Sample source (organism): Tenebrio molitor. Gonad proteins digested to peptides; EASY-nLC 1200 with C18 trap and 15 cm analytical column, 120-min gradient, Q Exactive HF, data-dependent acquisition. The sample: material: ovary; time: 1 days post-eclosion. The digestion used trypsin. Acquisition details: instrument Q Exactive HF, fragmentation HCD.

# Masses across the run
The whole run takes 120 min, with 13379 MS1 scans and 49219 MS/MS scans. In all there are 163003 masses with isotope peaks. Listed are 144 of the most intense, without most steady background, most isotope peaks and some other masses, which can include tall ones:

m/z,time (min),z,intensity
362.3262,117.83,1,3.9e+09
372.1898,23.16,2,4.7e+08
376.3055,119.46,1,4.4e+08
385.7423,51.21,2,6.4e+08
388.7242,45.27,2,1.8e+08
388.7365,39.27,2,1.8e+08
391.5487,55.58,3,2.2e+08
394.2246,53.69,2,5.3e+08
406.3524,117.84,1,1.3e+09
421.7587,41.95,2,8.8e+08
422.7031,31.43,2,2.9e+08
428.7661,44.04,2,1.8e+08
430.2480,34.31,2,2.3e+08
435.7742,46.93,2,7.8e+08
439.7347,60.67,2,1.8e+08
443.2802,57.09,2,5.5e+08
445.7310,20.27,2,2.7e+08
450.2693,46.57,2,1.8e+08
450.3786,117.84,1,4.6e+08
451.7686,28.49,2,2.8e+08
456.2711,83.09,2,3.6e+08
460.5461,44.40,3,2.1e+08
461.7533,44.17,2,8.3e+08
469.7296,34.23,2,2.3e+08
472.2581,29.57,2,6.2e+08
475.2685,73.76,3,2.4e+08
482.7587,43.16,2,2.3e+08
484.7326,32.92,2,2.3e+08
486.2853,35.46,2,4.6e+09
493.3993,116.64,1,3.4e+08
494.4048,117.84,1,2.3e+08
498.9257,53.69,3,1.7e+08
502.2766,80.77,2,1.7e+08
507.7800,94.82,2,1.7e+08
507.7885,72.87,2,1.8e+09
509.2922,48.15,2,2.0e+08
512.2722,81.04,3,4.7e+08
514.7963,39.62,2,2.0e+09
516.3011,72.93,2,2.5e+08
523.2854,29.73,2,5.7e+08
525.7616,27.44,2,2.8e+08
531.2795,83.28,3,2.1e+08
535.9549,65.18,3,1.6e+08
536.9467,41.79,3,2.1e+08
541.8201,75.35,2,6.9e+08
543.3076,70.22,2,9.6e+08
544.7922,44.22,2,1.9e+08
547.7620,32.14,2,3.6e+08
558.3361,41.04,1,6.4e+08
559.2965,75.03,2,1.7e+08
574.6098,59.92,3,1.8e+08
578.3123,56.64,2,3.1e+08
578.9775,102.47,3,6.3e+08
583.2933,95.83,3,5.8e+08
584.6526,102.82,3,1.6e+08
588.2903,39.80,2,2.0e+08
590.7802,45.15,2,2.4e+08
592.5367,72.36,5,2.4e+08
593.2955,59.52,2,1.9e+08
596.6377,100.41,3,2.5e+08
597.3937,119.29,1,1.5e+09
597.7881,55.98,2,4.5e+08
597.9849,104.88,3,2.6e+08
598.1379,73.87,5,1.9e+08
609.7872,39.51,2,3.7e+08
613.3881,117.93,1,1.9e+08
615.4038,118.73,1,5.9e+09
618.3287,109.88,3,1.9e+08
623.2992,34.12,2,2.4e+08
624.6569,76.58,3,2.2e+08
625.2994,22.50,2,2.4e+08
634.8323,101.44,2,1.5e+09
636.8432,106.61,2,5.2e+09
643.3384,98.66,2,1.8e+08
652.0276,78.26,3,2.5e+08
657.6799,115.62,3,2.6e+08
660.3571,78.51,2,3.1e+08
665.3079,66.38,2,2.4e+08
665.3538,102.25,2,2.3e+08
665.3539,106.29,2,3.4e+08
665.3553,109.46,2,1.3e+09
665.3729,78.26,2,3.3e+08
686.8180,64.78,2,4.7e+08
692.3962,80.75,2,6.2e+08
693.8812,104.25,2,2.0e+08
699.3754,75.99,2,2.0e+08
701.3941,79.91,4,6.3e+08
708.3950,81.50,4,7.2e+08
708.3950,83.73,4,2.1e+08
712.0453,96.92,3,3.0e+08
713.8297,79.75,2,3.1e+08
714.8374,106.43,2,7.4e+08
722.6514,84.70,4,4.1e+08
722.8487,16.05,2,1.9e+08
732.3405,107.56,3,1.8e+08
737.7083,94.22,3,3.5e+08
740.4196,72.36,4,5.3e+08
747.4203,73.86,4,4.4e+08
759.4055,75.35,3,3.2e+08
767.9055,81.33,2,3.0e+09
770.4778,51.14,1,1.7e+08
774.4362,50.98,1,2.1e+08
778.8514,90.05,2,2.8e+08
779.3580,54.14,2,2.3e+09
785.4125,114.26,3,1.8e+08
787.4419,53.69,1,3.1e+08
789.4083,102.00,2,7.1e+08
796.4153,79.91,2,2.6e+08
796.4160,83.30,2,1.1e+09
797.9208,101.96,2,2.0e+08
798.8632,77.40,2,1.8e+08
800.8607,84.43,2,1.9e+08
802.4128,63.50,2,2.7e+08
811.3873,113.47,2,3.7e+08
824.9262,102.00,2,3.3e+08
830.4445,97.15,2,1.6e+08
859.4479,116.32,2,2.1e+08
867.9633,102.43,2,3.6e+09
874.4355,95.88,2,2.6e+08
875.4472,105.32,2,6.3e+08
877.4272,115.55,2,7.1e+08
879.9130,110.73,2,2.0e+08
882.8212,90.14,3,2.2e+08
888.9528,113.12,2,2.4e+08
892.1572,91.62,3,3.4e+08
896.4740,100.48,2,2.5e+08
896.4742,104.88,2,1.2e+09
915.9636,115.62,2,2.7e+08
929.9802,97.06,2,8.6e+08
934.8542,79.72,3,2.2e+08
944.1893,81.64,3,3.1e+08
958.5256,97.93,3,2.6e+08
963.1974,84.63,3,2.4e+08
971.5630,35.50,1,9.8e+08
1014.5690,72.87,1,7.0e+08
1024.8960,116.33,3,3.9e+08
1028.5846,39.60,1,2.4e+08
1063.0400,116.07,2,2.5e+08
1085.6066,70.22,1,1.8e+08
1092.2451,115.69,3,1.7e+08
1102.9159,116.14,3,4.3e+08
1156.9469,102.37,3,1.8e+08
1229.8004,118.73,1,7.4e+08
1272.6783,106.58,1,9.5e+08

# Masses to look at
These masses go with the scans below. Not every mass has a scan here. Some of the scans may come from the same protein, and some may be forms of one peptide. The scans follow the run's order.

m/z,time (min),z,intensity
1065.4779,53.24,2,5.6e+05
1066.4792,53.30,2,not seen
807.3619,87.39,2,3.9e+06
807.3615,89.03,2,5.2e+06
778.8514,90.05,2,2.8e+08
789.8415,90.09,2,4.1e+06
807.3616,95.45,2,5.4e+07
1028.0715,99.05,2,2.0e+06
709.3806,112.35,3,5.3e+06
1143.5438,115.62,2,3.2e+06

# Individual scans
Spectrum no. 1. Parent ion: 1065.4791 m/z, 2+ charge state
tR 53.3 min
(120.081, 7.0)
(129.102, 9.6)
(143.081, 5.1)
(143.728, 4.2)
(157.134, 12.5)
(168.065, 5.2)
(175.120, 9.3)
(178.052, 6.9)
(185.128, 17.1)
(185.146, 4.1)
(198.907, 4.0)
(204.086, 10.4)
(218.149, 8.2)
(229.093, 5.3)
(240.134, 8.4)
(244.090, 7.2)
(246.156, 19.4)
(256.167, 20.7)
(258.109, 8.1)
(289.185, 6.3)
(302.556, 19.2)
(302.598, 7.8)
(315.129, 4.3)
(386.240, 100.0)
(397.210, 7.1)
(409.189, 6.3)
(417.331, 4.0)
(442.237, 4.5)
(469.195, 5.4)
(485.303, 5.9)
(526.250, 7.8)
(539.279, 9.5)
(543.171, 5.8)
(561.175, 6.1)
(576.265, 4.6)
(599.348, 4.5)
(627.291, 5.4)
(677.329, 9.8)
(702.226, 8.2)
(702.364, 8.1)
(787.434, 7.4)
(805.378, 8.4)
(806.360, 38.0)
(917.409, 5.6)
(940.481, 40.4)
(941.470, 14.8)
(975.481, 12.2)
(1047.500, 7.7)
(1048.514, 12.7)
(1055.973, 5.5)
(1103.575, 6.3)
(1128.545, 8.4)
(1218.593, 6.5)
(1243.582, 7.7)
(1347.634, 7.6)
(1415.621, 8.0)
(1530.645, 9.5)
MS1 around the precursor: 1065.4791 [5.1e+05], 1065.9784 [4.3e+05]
Likeliest peptide: AIAADGTDGDDSTPDENVPAAK (confident, 99%)
Ions assigned:
- 218.149: y2
- 289.185: y3
- 386.240: y4
- 485.303: y5
- 599.348: y6
- 940.481: y9
- 1128.545: y11
- 1243.582: y12
- 1415.621: y14
- 1530.645: y15
- 185.128: b2
- 256.167: b3
- 442.237: b5
- 129.102: y1-H2O
- 157.134: a2
- 143.081: internal-AA
- 240.134: internal-PAA
- 244.090: internal-EN
- 258.109: internal-AAD
- 315.129: internal-AADG

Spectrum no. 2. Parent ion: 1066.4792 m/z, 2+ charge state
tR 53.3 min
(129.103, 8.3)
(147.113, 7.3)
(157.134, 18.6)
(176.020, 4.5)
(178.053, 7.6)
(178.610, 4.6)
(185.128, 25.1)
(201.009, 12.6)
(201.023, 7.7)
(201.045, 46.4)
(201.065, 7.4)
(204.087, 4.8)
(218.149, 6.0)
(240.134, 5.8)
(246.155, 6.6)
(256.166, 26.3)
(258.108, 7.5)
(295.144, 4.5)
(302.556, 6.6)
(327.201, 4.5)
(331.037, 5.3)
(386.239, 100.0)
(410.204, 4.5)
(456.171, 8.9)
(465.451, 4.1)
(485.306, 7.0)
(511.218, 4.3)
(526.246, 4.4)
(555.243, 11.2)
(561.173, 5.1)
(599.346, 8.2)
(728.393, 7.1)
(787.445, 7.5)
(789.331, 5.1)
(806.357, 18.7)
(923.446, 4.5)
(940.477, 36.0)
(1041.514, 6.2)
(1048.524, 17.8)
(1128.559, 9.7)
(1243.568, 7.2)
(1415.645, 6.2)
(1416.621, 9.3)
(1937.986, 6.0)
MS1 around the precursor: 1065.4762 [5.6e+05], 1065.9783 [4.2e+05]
Likeliest peptide: AIAADGTDGDDSTPDENVPAAK with an M+2 precursor (confident, 99%)
Ions assigned:
- 147.113: y1
- 218.149: y2
- 386.239: y4
- 485.306: y5
- 599.346: y6
- 728.393: y7
- 940.477: y9
- 1041.514: y10
- 1128.559: y11
- 1243.568: y12
- 1415.645: y14
- 185.128: b2
- 256.166: b3
- 327.201: b4
- 129.103: y1-H2O
- 923.446: y9-NH3
- 157.134: a2
- 240.134: internal-PAA
- 258.108: internal-AAD
- 456.171: internal-PDEN
- 555.243: internal-PDENV

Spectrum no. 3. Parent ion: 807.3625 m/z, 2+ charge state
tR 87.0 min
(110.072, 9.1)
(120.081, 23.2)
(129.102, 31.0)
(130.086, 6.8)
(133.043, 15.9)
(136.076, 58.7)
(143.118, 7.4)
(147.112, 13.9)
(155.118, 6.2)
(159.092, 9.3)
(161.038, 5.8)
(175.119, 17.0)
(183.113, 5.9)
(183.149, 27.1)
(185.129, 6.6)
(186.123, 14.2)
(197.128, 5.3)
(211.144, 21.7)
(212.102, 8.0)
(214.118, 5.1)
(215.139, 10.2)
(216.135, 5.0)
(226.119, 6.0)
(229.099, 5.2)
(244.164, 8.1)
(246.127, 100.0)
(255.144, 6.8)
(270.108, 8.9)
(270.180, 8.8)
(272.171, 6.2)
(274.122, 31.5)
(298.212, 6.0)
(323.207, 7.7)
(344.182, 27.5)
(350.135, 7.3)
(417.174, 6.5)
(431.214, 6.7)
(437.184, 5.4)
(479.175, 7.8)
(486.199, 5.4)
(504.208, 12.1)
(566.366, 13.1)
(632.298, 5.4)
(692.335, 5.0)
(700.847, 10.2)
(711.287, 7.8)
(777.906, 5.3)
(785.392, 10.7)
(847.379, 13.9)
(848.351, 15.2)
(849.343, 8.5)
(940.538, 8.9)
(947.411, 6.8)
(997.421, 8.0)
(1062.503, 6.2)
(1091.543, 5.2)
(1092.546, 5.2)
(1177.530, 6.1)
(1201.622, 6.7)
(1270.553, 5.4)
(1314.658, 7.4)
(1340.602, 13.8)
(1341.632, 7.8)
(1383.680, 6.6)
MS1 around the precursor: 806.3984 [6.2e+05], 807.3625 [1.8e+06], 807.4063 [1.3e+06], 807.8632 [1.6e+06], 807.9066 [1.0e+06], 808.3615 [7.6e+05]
Likeliest peptide: C[Carbamidomethyl]IYDSKPD[Carbamidomethyl]FSPID (leaning, 70%)
Ions assigned:
- 344.182: y3
- 431.214: y4
- 847.379: y7
- 1062.503: y9
- 1177.530: y10
- 1340.602: y11
- 274.122: b2
- 437.184: b3
- 1270.553: b10
- 133.043: a1
- 246.127: a2
- 183.149: internal-PI-CO
- 211.144: internal-PI
- 216.135: internal-SK
- 270.108: internal-PD[Carbamidomethyl]
- 417.174: internal-PD[Carbamidomethyl]F
- 504.208: internal-PD[Carbamidomethyl]FS
- 120.081: immonium F
- 136.076: immonium Y

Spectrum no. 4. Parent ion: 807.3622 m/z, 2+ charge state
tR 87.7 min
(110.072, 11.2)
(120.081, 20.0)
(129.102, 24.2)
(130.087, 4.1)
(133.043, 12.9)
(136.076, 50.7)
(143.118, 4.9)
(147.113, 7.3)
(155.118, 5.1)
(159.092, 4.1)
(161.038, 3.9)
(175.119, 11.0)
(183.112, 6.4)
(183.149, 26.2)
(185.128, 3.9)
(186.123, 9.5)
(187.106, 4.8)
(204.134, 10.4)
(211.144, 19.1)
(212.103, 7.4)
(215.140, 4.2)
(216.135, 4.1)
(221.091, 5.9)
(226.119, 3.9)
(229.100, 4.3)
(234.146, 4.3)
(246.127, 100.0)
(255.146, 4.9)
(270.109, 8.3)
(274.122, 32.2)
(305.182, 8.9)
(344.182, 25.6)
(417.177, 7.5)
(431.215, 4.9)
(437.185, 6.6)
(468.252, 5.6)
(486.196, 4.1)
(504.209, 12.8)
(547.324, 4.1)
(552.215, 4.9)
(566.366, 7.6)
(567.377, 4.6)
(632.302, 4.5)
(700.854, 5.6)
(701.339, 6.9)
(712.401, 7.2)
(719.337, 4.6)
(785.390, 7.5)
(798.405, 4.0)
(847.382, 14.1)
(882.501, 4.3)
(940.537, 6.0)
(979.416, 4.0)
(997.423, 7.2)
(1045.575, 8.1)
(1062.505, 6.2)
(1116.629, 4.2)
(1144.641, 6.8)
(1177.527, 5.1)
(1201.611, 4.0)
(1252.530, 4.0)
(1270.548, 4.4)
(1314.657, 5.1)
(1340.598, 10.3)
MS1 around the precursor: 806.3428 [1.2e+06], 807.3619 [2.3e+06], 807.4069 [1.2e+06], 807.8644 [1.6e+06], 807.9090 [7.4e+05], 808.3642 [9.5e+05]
Likeliest peptide: C[Carbamidomethyl]IYDSKPD[Carbamidomethyl]FSPID (tentative, 40%)
Ions assigned:
- 344.182: y3
- 431.215: y4
- 847.382: y7
- 1062.505: y9
- 1177.527: y10
- 1340.598: y11
- 274.122: b2
- 437.185: b3
- 552.215: b4
- 1270.548: b10
- 1252.530: b10-H2O
- 133.043: a1
- 246.127: a2
- 183.149: internal-PI-CO
- 211.144: internal-PI
- 216.135: internal-SK
- 270.109: internal-PD[Carbamidomethyl]
- 417.177: internal-PD[Carbamidomethyl]F
- 504.209: internal-PD[Carbamidomethyl]FS
- 120.081: immonium F
- 136.076: immonium Y

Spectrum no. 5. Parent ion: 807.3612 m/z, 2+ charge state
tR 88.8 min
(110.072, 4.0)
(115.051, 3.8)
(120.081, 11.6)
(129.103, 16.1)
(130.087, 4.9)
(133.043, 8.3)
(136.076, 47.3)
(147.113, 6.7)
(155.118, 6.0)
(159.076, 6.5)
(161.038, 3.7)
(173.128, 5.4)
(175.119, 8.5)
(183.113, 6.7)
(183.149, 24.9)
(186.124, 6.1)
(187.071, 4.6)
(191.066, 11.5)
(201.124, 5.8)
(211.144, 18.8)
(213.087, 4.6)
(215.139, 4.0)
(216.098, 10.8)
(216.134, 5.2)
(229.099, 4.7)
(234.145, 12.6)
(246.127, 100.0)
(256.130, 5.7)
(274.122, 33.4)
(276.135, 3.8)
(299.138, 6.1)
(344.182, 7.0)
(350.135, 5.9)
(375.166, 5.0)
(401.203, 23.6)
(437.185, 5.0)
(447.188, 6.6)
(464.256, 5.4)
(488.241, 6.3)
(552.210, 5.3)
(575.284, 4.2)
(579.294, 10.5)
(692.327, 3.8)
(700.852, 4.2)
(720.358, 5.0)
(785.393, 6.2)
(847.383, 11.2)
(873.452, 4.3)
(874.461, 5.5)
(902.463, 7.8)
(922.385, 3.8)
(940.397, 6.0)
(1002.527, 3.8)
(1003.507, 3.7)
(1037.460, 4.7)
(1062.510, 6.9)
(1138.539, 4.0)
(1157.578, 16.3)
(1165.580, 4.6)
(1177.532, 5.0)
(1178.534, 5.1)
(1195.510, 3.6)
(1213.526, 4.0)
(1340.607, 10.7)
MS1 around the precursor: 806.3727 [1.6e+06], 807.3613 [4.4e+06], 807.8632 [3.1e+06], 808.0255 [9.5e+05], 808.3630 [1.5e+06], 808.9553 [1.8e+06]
Likeliest peptide: C[Carbamidomethyl]IYDSKPDFSPID[Carbamidomethyl] (fairly confident, 90%)
Ions assigned:
- 191.066: y1
- 401.203: y3
- 847.383: y7
- 1062.510: y9
- 1177.532: y10
- 1340.607: y11
- 274.122: b2
- 437.185: b3
- 552.210: b4
- 1213.526: b10
- 375.166: b6-H2O++
- 1195.510: b10-H2O
- 133.043: a1
- 246.127: a2
- 183.149: internal-PI-CO
- 211.144: internal-PI
- 213.087: internal-PD
- 216.134: internal-SK
- 350.135: internal-DFS
- 447.188: internal-PDFS
- 120.081: immonium F
- 136.076: immonium Y
- 1178.534: y10 M+1

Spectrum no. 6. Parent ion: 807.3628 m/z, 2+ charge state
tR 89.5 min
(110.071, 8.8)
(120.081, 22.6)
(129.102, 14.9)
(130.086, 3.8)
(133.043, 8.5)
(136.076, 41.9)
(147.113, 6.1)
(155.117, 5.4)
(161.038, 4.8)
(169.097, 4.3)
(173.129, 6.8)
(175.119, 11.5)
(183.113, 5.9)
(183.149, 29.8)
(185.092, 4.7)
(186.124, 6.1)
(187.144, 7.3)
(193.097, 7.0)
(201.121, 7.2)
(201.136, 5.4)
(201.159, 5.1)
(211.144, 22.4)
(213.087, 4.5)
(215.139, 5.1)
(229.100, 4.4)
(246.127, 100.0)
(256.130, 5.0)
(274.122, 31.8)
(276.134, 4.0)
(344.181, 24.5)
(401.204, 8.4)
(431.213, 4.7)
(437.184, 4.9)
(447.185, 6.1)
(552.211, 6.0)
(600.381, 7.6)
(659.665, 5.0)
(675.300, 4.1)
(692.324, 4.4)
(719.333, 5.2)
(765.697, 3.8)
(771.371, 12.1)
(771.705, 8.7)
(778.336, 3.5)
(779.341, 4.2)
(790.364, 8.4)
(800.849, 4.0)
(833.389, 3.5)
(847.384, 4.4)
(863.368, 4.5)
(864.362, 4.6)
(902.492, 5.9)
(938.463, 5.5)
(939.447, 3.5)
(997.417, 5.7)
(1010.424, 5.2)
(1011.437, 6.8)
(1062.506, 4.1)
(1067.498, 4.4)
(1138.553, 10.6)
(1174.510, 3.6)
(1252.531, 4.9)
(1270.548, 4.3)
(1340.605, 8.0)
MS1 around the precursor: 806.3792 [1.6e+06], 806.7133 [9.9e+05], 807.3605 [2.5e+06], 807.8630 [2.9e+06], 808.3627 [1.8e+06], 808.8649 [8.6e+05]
Same precursor as scan 5. A modification may sit on another residue here, which would move the fragments between the two sites. The peaks in common include that scan's b2, b3, b4, y7, y9 and y11.
Likeliest peptide: C[Carbamidomethyl]IYDSKPD[Carbamidomethyl]FSPID (tentative, 55%); else C[Carbamidomethyl]IYDSK[Carbamidomethyl]PDFSPID (doubtful, 15%)
Too few site-determining ions to place the modification firmly.
Ions assigned, assuming the first:
- 344.181: y3
- 431.213: y4
- 847.384: y7
- 1062.506: y9
- 1340.605: y11
- 274.122: b2
- 437.184: b3
- 552.211: b4
- 1270.548: b10
- 1252.531: b10-H2O
- 675.300: b11-H2O++
- 133.043: a1
- 246.127: a2
- 183.149: internal-PI-CO
- 185.092: internal-SP
- 211.144: internal-PI
- 120.081: immonium F
- 136.076: immonium Y

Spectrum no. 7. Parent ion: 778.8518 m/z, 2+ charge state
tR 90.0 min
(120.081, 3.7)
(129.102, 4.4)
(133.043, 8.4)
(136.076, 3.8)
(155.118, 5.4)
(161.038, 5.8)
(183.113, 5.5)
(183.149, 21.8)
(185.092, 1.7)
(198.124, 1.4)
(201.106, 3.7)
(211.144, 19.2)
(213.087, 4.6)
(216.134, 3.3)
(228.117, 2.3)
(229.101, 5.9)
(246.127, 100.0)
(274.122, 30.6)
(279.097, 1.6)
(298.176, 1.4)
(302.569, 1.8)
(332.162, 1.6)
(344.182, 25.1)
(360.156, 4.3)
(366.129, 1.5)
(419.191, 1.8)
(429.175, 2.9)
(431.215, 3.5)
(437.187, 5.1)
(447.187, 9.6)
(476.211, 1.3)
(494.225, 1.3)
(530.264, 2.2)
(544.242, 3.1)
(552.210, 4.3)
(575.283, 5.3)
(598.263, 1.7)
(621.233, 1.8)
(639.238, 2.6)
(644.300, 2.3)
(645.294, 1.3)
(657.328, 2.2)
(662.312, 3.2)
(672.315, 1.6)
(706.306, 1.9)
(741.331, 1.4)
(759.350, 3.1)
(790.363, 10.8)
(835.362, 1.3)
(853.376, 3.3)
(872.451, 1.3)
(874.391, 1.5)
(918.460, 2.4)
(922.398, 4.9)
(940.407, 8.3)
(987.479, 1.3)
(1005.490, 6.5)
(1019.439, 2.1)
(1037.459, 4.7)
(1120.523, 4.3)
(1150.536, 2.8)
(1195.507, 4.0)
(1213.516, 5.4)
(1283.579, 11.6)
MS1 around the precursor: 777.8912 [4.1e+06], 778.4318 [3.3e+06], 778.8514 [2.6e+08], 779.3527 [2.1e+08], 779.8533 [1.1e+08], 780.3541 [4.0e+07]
Relative to scan 5, the neutral mass is about 57.02 Da lighter. Recurring here: that scan's b2, b3, b4 and b10. Moved by the same mass: scan 5's y3 to 344.182, y7 to 790.363, y9 to 1005.490, y10 to 1120.523, y11 to 1283.579.
Likeliest peptide: C[Carbamidomethyl]IYDSKPDFSPID (confident, 99%)
Ions assigned:
- 344.182: y3
- 431.215: y4
- 790.363: y7
- 918.460: y8
- 1005.490: y9
- 1120.523: y10
- 1283.579: y11
- 274.122: b2
- 437.187: b3
- 552.210: b4
- 639.238: b5
- 1213.516: b10
- 987.479: y9-H2O
- 621.233: b5-H2O
- 1195.507: b10-H2O
- 598.263: b10-H2O++
- 133.043: a1
- 246.127: a2
- 183.149: internal-PI-CO
- 185.092: internal-SP
- 198.124: internal-SK-H2O
- 211.144: internal-PI
- 213.087: internal-PD
- 216.134: internal-SK
- 279.097: internal-YD
- 298.176: internal-SPI
- 332.162: internal-FSP
- 360.156: internal-PDF
- 366.129: internal-YDS
- 447.187: internal-PDFS
- 494.225: internal-YDSK
- 544.242: internal-PDFSP
- 657.328: internal-PDFSPI
- 120.081: immonium F
- 136.076: immonium Y

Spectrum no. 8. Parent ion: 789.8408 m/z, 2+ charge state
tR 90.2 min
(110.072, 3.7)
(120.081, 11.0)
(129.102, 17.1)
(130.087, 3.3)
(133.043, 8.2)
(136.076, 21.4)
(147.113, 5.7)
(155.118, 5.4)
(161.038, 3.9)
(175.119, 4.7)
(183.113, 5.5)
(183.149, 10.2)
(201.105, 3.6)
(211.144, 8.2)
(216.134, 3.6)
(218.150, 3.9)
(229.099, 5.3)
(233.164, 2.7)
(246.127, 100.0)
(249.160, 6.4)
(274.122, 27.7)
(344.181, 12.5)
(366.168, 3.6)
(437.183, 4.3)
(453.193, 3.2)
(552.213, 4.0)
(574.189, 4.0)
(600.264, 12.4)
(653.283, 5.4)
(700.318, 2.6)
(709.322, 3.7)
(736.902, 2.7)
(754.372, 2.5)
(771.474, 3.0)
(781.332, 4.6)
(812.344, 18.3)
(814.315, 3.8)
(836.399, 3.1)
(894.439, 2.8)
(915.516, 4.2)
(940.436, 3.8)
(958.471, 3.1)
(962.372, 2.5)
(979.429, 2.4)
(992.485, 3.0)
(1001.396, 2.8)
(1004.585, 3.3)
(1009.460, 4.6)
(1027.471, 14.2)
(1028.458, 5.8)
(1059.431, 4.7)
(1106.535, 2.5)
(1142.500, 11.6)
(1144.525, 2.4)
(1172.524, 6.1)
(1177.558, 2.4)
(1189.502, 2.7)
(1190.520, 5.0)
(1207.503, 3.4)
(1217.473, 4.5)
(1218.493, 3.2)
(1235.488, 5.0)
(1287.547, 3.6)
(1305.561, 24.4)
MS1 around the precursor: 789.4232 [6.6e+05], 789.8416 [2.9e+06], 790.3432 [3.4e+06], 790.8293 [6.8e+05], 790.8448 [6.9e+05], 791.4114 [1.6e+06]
Likeliest peptide: unassigned

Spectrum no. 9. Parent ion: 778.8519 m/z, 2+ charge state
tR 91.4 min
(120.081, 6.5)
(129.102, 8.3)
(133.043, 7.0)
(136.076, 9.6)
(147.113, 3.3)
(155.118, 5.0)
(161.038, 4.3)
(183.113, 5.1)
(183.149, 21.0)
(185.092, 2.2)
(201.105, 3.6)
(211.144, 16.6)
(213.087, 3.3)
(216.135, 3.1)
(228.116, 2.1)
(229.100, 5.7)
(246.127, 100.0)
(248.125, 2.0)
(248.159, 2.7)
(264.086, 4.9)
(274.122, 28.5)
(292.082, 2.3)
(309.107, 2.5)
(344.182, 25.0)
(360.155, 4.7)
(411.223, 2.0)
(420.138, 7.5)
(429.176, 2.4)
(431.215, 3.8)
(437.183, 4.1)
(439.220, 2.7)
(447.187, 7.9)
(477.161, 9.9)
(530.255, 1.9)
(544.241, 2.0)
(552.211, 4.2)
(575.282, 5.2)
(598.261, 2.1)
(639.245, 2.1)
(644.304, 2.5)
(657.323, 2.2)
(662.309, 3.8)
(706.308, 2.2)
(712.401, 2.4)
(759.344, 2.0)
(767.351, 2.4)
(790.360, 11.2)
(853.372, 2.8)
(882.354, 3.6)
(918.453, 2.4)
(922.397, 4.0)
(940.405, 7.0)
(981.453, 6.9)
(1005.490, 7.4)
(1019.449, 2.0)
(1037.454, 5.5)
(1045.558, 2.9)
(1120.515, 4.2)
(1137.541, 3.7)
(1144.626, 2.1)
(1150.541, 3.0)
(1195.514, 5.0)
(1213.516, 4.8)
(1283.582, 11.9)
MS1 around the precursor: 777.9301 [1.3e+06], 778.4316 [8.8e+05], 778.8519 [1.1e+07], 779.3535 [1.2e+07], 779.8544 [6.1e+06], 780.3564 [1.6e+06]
The same precursor as scan 7. Recurring here: scan 7's b10, y3, y4, y7, y8, y9, y10 and y11.
Likeliest peptide: C[Carbamidomethyl]IYDSKPDFSPID (confident, 99%)
Ions assigned:
- 344.182: y3
- 431.215: y4
- 790.360: y7
- 918.453: y8
- 1005.490: y9
- 1120.515: y10
- 1283.582: y11
- 274.122: b2
- 437.183: b3
- 552.211: b4
- 639.245: b5
- 1213.516: b10
- 1195.514: b10-H2O
- 598.261: b10-H2O++
- 133.043: a1
- 246.127: a2
- 183.149: internal-PI-CO
- 185.092: internal-SP
- 211.144: internal-PI
- 213.087: internal-PD
- 216.135: internal-SK
- 360.155: internal-PDF
- 447.187: internal-PDFS
- 544.241: internal-PDFSP
- 657.323: internal-PDFSPI
- 120.081: immonium F
- 136.076: immonium Y

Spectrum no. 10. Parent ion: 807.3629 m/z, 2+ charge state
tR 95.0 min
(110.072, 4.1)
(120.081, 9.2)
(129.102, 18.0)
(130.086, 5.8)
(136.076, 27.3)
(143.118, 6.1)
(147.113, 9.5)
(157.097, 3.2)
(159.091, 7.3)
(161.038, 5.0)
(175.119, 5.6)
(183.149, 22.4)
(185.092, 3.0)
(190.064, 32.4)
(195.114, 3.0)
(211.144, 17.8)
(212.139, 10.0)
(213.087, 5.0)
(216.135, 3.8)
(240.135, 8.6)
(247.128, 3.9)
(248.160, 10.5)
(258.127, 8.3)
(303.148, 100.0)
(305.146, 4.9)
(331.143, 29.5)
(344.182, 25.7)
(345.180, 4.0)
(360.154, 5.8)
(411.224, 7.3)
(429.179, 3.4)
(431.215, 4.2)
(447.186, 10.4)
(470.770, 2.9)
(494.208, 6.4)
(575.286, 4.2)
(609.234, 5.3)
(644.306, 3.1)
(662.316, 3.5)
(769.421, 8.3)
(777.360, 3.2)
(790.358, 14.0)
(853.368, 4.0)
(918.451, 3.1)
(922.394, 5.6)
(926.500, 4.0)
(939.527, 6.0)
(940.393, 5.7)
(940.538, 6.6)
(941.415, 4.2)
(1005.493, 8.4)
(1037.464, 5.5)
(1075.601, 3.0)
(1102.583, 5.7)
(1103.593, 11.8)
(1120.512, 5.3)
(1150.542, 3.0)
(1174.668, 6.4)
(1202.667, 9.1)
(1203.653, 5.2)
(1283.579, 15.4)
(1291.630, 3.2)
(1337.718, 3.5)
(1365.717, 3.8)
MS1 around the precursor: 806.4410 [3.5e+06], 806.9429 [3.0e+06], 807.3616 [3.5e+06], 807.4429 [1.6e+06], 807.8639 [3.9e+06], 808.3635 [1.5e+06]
Relative to scan 9, the neutral mass is about 57.02 Da heavier. Shared peaks include that scan's y3, y4, y7, y8, y9, y10 and y11. Moved by the same mass: that scan's b2 to 331.143, b3 to 494.208, b4 to 609.234.
Likeliest peptide: [Carbamidomethyl]-C[Carbamidomethyl]IYDSKPDFSPID (leaning, 70%)
Ions assigned:
- 247.128: y2
- 344.182: y3
- 431.215: y4
- 790.358: y7
- 918.451: y8
- 1005.493: y9
- 1120.512: y10
- 1283.579: y11
- 331.143: b2
- 494.208: b3
- 609.234: b4
- 190.064: a1
- 303.148: a2
- 157.097: internal-SP-CO
- 183.149: internal-PI-CO
- 185.092: internal-SP
- 211.144: internal-PI
- 213.087: internal-PD
- 216.135: internal-SK
- 360.154: internal-PDF
- 447.186: internal-PDFS
- 120.081: immonium F
- 136.076: immonium Y

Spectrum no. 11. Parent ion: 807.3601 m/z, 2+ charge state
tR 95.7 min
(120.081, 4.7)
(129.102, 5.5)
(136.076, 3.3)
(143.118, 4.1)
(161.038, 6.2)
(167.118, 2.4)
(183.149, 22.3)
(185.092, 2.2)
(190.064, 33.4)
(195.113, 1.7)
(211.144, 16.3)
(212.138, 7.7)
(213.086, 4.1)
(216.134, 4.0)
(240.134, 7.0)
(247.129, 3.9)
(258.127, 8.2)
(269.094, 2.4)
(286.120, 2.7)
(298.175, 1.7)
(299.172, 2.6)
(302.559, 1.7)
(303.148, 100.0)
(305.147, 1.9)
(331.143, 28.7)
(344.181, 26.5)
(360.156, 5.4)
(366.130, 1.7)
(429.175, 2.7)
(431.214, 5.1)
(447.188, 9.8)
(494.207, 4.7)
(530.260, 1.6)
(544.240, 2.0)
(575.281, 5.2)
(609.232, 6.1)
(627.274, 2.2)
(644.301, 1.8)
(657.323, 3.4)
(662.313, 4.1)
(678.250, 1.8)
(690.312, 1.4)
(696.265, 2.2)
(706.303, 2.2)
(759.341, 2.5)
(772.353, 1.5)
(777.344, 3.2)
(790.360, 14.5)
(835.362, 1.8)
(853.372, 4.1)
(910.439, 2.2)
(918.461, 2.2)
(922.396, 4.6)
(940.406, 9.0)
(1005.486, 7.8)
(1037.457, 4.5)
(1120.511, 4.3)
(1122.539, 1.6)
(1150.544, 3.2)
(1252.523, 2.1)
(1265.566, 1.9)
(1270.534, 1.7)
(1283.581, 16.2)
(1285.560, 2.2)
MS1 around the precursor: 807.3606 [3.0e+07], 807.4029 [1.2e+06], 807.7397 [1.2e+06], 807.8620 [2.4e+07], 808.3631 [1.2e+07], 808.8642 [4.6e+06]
Compared with scan 9, this peptide measures about 57.02 Da heavier. Shared peaks include that scan's y3, y4, y7, y8, y9, y10 and y11. Moved by the same mass: scan 9's b2 to 331.143, b3 to 494.207, b4 to 609.232, b5 to 696.265, b10 to 1270.534.
Likeliest peptide: [Carbamidomethyl]-C[Carbamidomethyl]IYDSKPDFSPID (leaning, 70%)
Ions assigned:
- 247.129: y2
- 344.181: y3
- 431.214: y4
- 790.360: y7
- 918.461: y8
- 1005.486: y9
- 1120.511: y10
- 1283.581: y11
- 331.143: b2
- 494.207: b3
- 609.232: b4
- 696.265: b5
- 1270.534: b10
- 772.353: y7-H2O
- 1265.566: y11-H2O
- 690.312: y12-NH3++
- 678.250: b5-H2O
- 1252.523: b10-H2O
- 190.064: a1
- 303.148: a2
- 183.149: internal-PI-CO
- 185.092: internal-SP
- 211.144: internal-PI
- 213.086: internal-PD
- 216.134: internal-SK
- 298.175: internal-SPI
- 360.156: internal-PDF
- 366.130: internal-YDS
- 447.188: internal-PDFS
- 544.240: internal-PDFSP
- 657.323: internal-PDFSPI
- 120.081: immonium F
- 136.076: immonium Y

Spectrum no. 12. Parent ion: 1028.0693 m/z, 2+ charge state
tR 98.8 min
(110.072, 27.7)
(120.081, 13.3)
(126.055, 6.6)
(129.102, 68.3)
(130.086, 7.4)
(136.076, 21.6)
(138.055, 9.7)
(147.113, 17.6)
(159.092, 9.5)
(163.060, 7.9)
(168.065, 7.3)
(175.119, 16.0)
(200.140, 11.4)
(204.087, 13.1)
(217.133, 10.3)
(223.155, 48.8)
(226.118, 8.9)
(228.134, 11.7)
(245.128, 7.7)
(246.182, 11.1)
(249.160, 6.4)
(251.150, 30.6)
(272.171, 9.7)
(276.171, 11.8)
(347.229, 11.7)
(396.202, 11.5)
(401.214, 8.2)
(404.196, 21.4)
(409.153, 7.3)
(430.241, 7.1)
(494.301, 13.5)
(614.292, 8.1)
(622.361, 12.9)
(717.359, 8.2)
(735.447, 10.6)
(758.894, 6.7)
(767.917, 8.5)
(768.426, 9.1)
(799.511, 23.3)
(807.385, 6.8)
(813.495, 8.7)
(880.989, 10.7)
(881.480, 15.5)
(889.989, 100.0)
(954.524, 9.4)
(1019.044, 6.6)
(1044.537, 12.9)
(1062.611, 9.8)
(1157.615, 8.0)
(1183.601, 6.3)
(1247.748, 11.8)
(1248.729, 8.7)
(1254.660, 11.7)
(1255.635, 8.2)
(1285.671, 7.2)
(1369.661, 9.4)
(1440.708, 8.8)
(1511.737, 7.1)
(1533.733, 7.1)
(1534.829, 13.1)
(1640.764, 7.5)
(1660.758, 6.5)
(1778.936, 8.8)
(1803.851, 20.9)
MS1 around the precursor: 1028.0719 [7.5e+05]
Likeliest peptide: unassigned

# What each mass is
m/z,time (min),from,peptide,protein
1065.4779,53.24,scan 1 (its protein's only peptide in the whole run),AIAADGTDGDDSTPDENVPAAK,PWWP domain-containing protein (A0A8J6HNY7) (rests on one peptide)
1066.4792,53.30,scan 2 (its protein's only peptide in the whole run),AIAADGTDGDDSTPDENVPAAK with an M+2 precursor,PWWP domain-containing protein (A0A8J6HNY7) (rests on one peptide)
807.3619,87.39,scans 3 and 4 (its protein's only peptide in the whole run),C[Carbamidomethyl]IYDSKPD[Carbamidomethyl]FSPID (uncertain),"Odorant-binding protein 14 mRNA (A0A0C5BAY4), if the peptide is right (rests on one peptide)"
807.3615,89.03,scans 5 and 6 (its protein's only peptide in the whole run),C[Carbamidomethyl]IYDSKPDFSPID[Carbamidomethyl],Odorant-binding protein 14 mRNA (A0A0C5BAY4) (rests on one peptide)
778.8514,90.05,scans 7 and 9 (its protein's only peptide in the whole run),C[Carbamidomethyl]IYDSKPDFSPID,Odorant-binding protein 14 mRNA (A0A0C5BAY4) (rests on one peptide)
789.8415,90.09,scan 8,no label,-
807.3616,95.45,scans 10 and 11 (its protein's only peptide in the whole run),[Carbamidomethyl]-C[Carbamidomethyl]IYDSKPDFSPID (uncertain),"Odorant-binding protein 14 mRNA (A0A0C5BAY4), if the peptide is right (rests on one peptide)"
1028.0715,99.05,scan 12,no label,-
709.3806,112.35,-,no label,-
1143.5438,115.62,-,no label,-